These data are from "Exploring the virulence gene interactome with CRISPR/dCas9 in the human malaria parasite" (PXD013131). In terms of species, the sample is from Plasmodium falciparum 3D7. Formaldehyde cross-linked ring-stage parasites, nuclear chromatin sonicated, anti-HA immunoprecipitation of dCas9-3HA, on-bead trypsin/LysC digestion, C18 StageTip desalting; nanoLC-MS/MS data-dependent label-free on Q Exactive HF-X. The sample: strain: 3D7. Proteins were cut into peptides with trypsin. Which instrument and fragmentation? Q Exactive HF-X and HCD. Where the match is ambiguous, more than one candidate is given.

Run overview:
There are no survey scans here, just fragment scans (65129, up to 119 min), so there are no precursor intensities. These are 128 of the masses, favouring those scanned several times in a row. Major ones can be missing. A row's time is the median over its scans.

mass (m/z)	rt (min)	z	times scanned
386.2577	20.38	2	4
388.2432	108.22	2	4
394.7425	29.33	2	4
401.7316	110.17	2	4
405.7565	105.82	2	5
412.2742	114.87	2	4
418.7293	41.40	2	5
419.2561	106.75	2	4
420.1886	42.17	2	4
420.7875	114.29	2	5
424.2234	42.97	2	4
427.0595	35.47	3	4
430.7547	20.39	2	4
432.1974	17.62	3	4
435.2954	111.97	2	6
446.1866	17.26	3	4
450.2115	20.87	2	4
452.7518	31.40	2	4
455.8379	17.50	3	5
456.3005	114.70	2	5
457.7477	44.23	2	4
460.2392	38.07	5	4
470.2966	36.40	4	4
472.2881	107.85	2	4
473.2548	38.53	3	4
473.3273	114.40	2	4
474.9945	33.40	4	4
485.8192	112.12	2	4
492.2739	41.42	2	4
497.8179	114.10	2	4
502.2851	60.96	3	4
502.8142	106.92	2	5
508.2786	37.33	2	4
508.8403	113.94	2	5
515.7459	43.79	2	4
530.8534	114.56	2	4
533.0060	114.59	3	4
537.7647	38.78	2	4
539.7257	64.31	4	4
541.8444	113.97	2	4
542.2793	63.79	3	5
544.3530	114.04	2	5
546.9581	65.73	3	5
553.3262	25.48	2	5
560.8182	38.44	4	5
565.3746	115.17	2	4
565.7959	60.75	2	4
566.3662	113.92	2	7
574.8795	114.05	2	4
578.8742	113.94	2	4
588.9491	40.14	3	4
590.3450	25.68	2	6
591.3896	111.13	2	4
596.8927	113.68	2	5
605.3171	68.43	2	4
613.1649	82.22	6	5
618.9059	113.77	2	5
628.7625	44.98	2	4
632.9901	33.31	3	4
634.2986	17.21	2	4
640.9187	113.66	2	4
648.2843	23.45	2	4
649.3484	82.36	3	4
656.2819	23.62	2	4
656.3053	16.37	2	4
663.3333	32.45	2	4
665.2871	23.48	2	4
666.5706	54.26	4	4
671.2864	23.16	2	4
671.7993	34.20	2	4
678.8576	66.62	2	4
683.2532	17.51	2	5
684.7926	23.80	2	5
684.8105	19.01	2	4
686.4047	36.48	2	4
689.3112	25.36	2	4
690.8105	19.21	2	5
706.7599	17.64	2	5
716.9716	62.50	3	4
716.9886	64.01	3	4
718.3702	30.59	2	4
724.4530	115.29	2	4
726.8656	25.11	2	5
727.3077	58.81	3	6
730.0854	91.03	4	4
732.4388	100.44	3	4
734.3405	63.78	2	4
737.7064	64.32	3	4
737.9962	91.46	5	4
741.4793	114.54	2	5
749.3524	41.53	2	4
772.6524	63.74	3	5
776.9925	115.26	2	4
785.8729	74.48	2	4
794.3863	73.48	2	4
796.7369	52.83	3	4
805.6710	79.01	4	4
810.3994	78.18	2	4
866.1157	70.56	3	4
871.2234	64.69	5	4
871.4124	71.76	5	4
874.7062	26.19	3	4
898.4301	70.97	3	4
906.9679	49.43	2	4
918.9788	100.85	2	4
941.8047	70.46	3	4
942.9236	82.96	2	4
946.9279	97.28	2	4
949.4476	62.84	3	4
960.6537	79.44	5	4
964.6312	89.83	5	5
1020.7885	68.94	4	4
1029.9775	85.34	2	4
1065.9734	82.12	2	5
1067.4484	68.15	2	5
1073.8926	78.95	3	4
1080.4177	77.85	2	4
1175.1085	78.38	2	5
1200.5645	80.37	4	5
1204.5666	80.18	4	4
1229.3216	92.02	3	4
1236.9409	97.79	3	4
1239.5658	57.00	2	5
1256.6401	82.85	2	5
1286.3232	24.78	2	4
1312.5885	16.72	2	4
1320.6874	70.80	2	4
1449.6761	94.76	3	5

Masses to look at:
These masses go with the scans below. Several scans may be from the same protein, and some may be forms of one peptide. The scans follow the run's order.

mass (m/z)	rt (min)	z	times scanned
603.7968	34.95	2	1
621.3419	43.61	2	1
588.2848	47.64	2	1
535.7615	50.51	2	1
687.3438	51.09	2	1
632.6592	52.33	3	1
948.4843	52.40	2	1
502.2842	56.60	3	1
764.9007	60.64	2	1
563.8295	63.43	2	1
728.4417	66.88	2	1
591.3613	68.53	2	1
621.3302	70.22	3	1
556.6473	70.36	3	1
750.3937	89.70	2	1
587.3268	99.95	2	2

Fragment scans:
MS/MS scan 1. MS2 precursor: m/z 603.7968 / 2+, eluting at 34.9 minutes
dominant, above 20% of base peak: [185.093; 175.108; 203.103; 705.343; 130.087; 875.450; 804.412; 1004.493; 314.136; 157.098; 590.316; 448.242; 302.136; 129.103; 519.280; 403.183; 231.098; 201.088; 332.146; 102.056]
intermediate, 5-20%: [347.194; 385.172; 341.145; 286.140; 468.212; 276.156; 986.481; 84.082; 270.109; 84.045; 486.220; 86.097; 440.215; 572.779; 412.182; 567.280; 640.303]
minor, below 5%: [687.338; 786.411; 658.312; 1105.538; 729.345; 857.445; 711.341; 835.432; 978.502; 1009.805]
Putative IDs: not identified

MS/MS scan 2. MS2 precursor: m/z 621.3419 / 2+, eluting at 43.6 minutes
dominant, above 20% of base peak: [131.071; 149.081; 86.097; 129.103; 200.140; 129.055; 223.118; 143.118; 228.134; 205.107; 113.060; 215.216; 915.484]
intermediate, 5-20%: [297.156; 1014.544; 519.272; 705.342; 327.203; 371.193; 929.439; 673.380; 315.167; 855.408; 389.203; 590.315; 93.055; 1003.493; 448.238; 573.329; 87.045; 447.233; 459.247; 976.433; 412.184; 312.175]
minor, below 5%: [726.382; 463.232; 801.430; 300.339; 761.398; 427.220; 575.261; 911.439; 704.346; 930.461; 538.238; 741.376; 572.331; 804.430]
Putative IDs:
  NLVNQTIFHR (near certain, 99%)
Protein: Haloacid dehalogenase-like hydrolase, putative (PF3D7_1226300, Q8I5F4)
Marked peaks:
86.097 → imm. L/I
200.140 → a2
228.134 → b2
312.175 → y2
327.203 → b3
459.247 → y3
572.331 → y4
673.380 → y5
801.430 → y6
915.484 → y7
1014.544 → y8

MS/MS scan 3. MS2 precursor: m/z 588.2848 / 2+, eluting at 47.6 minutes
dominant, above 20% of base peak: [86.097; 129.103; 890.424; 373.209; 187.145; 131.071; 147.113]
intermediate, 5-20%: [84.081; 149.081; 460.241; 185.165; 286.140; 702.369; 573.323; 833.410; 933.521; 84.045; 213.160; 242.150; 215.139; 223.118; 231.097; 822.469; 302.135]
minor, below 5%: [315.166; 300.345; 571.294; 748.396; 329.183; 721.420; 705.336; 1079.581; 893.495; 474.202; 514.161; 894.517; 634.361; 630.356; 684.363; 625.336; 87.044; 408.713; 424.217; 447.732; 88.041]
Putative IDs:
  GDLGMEISPEK (near certain, 99%)
Protein: Pyruvate kinase (PF3D7_0626800, C6KTA4)
Marked peaks:
84.045 → imm. E-H2O
84.081 → imm. K-NH3
86.097 → imm. L/I
88.041 → imm. D
129.103 → y1-H2O
147.113 → y1
286.140 → b3
373.209 → y3
460.241 → y4
474.202 → b5
573.323 → y5
684.363 → y6-H2O
702.369 → y6
833.410 → y7
890.424 → y8

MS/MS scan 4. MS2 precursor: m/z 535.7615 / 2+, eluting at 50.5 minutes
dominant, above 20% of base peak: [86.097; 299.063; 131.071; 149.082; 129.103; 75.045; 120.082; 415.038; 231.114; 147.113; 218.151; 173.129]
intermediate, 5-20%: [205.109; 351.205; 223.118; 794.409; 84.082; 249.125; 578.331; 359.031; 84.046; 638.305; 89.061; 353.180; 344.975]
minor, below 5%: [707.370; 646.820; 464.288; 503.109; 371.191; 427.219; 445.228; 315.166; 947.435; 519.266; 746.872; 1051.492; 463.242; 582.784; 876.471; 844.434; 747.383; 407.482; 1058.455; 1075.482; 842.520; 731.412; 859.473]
Putative IDs:
  EFSENIGFK (very likely, 95%)
Protein: Succinate--CoA ligase [ADP-forming] subunit beta, mitochondrial (PF3D7_1431600, Q8ILE9)
Marked peaks:
84.046 → imm. E-H2O
84.082 → imm. K-NH3
86.097 → imm. L/I
120.082 → imm. F
129.103 → y1-H2O
147.113 → y1
249.125 → a2
351.205 → y3
464.288 → y4
578.331 → y5
707.370 → y6
794.409 → y7

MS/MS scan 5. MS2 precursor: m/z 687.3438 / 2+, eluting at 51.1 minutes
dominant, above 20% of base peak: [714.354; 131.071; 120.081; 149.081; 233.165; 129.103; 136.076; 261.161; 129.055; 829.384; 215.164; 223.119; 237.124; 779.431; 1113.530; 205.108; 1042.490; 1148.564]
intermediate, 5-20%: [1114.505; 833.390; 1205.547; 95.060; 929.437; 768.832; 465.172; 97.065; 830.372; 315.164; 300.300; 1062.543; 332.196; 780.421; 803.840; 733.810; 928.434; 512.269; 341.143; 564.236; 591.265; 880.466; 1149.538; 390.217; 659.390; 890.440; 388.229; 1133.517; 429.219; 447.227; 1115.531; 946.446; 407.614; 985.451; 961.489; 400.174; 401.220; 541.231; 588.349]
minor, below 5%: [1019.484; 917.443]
Putative IDs:
  FLANVDPNDVNR (near certain, 99%)
Protein: Glucose-6-phosphate isomerase (PF3D7_1436000, Q8ILA4)
Marked peaks:
120.081 → imm. F
233.165 → a2
261.161 → b2
332.196 → b3
388.229 → y3
429.219 → b4-NH3
714.354 → y6
829.384 → y7
928.434 → y8
1042.490 → y9
1113.530 → y10

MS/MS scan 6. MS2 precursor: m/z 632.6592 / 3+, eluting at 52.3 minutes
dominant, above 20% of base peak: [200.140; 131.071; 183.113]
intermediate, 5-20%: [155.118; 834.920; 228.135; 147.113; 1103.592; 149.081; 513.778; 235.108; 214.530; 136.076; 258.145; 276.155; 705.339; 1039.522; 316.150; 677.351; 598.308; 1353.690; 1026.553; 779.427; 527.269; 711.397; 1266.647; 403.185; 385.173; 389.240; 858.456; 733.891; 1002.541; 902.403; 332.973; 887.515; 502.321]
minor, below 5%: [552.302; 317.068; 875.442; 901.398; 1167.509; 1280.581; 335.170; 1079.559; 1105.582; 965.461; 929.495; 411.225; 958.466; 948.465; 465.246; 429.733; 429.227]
Putative IDs:
  NISDLSYTDQKEILEK (near certain, 99%)
Protein: Ring-infected erythrocyte surface antigen (PF3D7_0102200, Q8I0U6)
Marked peaks:
136.076 → imm. Y
147.113 → y1
200.140 → a2
228.135 → b2
258.145 → y2-H2O
276.155 → y2
316.150 → internal-ISD
389.240 → y3
403.185 → internal-SDLS
502.321 → y4
552.302 → y9²⁺
677.351 → y11²⁺
733.891 → y12²⁺
834.920 → y14²⁺
887.515 → y7
1002.541 → y8
1103.592 → y9
1266.647 → y10
1353.690 → y11

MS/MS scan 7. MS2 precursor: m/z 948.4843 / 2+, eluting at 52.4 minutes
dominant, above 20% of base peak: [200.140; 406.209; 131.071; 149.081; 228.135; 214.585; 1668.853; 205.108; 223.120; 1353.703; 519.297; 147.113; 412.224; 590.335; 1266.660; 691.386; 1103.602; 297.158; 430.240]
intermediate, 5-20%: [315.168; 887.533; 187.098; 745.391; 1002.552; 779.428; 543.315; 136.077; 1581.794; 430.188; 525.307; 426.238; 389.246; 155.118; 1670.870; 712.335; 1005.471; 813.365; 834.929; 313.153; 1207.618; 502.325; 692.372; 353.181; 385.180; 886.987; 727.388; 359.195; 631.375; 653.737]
The same neutral mass as scan 6, at another charge and at about the same time. Recurring here: that scan's y3, y4, y7, y8, y9, y10, y11 and y14²⁺.
Putative IDs:
  NISDLSYTDQKEILEK (near certain, 99%)
Protein: Ring-infected erythrocyte surface antigen (PF3D7_0102200, Q8I0U6)
Marked peaks:
136.077 → imm. Y
147.113 → y1
200.140 → a2
228.135 → b2
297.158 → b3-H2O
315.168 → b3
389.246 → y3
430.188 → b4
502.325 → y4
631.375 → y5
834.929 → y14²⁺
887.533 → y7
1002.552 → y8
1103.602 → y9
1266.660 → y10
1353.703 → y11
1581.794 → y13
1668.853 → y14

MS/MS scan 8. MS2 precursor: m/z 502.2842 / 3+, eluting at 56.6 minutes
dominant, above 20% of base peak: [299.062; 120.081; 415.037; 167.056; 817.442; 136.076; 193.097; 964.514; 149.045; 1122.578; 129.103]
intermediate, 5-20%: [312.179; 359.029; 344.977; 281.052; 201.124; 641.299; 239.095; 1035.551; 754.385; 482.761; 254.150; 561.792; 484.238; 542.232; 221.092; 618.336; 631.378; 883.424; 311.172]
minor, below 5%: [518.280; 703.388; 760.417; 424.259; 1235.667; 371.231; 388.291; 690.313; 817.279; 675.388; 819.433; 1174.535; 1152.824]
Putative IDs:
  VGILSAFGEENLKK (near certain, 99%)
Protein: Haloacid dehalogenase-like hydrolase, putative (PF3D7_1226300, Q8I5F4)
Marked peaks:
120.081 → imm. F
129.103 → a2
371.231 → internal-GILS
388.291 → y3
482.761 → y8²⁺
518.280 → y9²⁺
561.792 → y10²⁺
618.336 → y11²⁺
631.378 → y5
703.388 → y13²⁺
760.417 → y6
817.442 → y7
964.514 → y8
1035.551 → y9
1122.578 → y10
1235.667 → y11

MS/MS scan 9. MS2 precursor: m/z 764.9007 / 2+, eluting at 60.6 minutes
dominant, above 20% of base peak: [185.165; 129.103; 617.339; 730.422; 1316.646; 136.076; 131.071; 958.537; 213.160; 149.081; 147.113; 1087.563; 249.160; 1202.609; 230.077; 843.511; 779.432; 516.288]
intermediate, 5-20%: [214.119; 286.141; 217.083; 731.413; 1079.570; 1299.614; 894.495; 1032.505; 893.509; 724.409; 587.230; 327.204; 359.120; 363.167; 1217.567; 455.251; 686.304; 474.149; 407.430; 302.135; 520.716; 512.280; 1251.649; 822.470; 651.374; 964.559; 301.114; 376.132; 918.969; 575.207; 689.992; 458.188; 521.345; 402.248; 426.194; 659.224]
Putative IDs:
  IVNDEDLLTNNLR (near certain, 99%)
Protein: Phosphatidylserine decarboxylase proenzyme (Q9GPP8)
Marked peaks:
185.165 → a2
213.160 → b2
214.119 → internal-VN
230.077 → internal-ND
327.204 → b3
359.120 → internal-NDE
402.248 → y3
458.188 → internal-VNDE
474.149 → internal-NDED
516.288 → y4
617.339 → y5
686.304 → b6
730.422 → y6
843.511 → y7
958.537 → y8
1087.563 → y9
1202.609 → y10
1299.614 → y11-NH3
1316.646 → y11

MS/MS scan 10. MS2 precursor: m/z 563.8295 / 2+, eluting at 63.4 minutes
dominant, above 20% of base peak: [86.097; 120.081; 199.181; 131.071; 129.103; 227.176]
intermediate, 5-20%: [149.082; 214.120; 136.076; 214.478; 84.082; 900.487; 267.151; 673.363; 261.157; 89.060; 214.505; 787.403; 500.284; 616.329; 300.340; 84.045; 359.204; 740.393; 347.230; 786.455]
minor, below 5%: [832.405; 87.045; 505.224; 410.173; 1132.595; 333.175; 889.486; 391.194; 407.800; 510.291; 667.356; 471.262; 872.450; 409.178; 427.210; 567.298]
Putative IDs:
  ILLNYYLSK (near certain, 99%)
Protein: Glucose-6-phosphate isomerase (PF3D7_1436000, Q8ILA4)
Marked peaks:
84.082 → imm. K-NH3
86.097 → imm. L/I
129.103 → y1-H2O
136.076 → imm. Y
199.181 → a2
227.176 → b2
347.230 → y3
510.291 → y4
673.363 → y5
787.403 → y6
900.487 → y7

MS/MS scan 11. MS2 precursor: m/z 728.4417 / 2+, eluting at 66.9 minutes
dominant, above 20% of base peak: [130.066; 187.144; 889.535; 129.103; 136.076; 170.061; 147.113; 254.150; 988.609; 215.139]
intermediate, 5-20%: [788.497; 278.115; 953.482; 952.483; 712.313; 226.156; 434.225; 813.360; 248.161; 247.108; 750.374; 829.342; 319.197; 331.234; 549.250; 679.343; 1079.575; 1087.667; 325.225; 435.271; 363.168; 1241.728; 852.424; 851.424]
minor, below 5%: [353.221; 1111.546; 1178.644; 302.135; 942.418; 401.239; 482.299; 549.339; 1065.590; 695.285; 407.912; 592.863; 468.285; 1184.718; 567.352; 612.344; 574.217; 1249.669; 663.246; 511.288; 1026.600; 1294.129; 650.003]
Putative IDs:
  TLGPVVTGTSVIAIK (near certain, 99%)
Protein: Proteasome subunit beta (PF3D7_0803800, Q7K6A9)
Marked peaks:
129.103 → y1-H2O
147.113 → y1
187.144 → a2
215.139 → b2
254.150 → b3-H2O
331.234 → y3
353.221 → internal-GPVV
401.239 → internal-TSVI
468.285 → b5
549.339 → b6-H2O
567.352 → b6
592.863 → y12²⁺
788.497 → y8
889.535 → y9
988.609 → y10
1087.667 → y11
1184.718 → y12
1241.728 → y13
Probably mixed in: NNHNNSFLESATTAEDFLR [z=3] - y3 435.271, y5 679.343, y6 750.374, y7 851.424

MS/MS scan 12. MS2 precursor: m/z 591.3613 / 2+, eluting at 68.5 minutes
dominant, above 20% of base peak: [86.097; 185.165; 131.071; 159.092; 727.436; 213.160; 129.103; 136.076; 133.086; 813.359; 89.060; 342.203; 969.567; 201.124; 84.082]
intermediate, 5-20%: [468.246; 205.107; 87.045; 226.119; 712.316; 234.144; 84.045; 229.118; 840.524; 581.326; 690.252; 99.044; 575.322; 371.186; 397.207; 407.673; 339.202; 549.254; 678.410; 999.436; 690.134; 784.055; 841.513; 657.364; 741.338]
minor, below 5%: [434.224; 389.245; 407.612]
Putative IDs:
  IVEIPQIELK (very likely, 90%)
Protein: Inner membrane complex protein 1e, putative (PF3D7_0304100, O97229)
Marked peaks:
84.045 → imm. E-H2O
84.082 → imm. K-NH3
86.097 → imm. L/I
129.103 → y1-H2O
185.165 → a2
213.160 → b2
339.202 → internal-IPQ
342.203 → b3
389.245 → y3
468.246 → internal-EIPQ
727.436 → y6
840.524 → y7
969.567 → y8

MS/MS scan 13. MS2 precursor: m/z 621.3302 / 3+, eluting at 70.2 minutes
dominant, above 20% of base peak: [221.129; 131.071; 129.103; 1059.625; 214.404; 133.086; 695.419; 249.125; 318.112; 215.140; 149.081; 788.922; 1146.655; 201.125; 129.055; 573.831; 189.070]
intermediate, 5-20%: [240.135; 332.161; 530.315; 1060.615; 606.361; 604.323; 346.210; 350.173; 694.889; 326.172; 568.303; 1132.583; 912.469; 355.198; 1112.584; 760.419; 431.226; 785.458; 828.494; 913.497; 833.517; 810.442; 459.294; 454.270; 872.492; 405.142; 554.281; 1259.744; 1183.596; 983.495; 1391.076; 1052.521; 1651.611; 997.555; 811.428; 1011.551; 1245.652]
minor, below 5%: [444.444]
Compared with scan 3, the neutral mass is about 686.41 Da heavier. Moved by the same mass: scan 3's y1 to 833.517 (y7 here), y3 to 1059.625 (y9 here), y4 to 1146.655 (y10 here), y5 to 1259.744 (y11 here).
Putative IDs:
  GDLGMEISPEKVFLAQK (near certain, 99%)
Protein: Pyruvate kinase (PF3D7_0626800, C6KTA4)
Marked peaks:
129.103 → y1-H2O
318.112 → internal-GME
346.210 → y3
355.198 → internal-PEK
454.270 → internal-PEKV
459.294 → y4
530.315 → y9²⁺
573.831 → y10²⁺
606.361 → y5
694.889 → y12²⁺
760.419 → y13²⁺
788.922 → y14²⁺
833.517 → y7
1059.625 → y9
1146.655 → y10
1259.744 → y11

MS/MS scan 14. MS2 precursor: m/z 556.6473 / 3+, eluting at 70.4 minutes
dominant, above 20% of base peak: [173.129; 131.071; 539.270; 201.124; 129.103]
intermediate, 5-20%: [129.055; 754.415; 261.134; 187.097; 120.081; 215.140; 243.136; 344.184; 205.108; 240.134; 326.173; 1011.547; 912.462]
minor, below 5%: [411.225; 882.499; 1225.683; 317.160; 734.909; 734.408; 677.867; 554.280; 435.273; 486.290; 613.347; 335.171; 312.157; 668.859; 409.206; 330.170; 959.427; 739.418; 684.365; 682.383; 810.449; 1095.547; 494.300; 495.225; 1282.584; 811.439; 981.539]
Putative IDs:
  SIIETIEKPYSFIK (near certain, 99%)
Protein: Protein transport protein SEC22 (PF3D7_0320100, O97323)
Marked peaks:
120.081 → imm. F
129.103 → y1-H2O
173.129 → a2
201.124 → b2
215.140 → internal-TI
243.136 → internal-IE
326.173 → internal-IET-H2O
344.184 → internal-IET
494.300 → y4
495.225 → internal-PYSF
613.347 → y10²⁺
668.859 → y11-H2O²⁺
677.867 → y11²⁺
734.408 → y12²⁺
734.909 → y12²⁺ M+1
754.415 → y6
882.499 → y7
1011.547 → y8
1225.683 → y10

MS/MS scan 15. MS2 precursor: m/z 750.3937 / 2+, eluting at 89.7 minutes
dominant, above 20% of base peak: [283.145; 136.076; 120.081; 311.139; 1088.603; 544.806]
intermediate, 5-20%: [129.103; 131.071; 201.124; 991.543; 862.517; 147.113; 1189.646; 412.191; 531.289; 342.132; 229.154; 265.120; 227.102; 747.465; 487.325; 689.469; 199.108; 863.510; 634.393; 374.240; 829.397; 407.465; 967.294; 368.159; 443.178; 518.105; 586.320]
Putative IDs:
  FYTPEDLFLNIK (near certain, 99%)
Protein: Bifunctional polynucleotide phosphatase/kinase (PF3D7_1363200, Q8ID74)
Marked peaks:
120.081 → imm. F
129.103 → y1-H2O
136.076 → imm. Y
147.113 → y1
199.108 → internal-TP
227.102 → internal-PE
265.120 → internal-YT
283.145 → a2
311.139 → b2
342.132 → internal-PED
374.240 → y3
412.191 → b3
443.178 → internal-TPED
487.325 → y4
544.806 → y9²⁺
586.320 → y10-H2O²⁺
634.393 → y5
747.465 → y6
862.517 → y7
991.543 → y8
1088.603 → y9
1189.646 → y10

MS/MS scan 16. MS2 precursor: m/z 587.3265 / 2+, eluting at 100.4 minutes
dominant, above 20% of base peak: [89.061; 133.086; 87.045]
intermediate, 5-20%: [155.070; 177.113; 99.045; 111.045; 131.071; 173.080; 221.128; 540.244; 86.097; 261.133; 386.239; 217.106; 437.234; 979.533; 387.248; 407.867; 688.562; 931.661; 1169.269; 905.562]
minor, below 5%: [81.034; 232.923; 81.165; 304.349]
Putative IDs: unidentified

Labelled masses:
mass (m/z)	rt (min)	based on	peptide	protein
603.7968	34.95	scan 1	unlabelled	-
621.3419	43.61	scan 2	NLVNQTIFHR	Haloacid dehalogenase-like hydrolase, putative (Q8I5F4)
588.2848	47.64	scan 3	GDLGMEISPEK	Pyruvate kinase (C6KTA4)
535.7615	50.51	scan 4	EFSENIGFK	Succinate--CoA ligase [ADP-forming] subunit beta, mitochondrial (Q8ILE9)
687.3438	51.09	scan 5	FLANVDPNDVNR	Glucose-6-phosphate isomerase (Q8ILA4)
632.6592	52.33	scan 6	NISDLSYTDQKEILEK	Ring-infected erythrocyte surface antigen (Q8I0U6)
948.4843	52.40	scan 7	NISDLSYTDQKEILEK	Ring-infected erythrocyte surface antigen (Q8I0U6)
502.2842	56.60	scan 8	VGILSAFGEENLKK	Haloacid dehalogenase-like hydrolase, putative (Q8I5F4)
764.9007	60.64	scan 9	IVNDEDLLTNNLR	Phosphatidylserine decarboxylase proenzyme (Q9GPP8)
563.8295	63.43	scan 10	ILLNYYLSK	Glucose-6-phosphate isomerase (Q8ILA4)
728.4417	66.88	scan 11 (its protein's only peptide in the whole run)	TLGPVVTGTSVIAIK	Proteasome subunit beta (Q7K6A9) (rests on one peptide)
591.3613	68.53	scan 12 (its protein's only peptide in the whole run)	IVEIPQIELK	Inner membrane complex protein 1e, putative (O97229) (rests on one peptide)
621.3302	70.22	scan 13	GDLGMEISPEKVFLAQK	Pyruvate kinase (C6KTA4)
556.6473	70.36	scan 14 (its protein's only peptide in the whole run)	SIIETIEKPYSFIK	Protein transport protein SEC22 (O97323) (rests on one peptide)
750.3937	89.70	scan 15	FYTPEDLFLNIK	Bifunctional polynucleotide phosphatase/kinase (Q8ID74)
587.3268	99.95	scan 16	unlabelled	-

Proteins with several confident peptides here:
- Scans 2 and 8: 2 peptides of Haloacid dehalogenase-like hydrolase, putative (PF3D7_1226300, Q8I5F4). These scans cover residues 66-79 and 124-133 of its 295 residues.
- Scans 3 and 13: 2 peptides of Pyruvate kinase (PF3D7_0626800, C6KTA4). These scans cover residues 280-296 of its 511 residues.
- Scans 5 and 10: 2 peptides of Glucose-6-phosphate isomerase (PF3D7_1436000, Q8ILA4). These scans cover residues 204-215 and 571-579 of its 579 residues.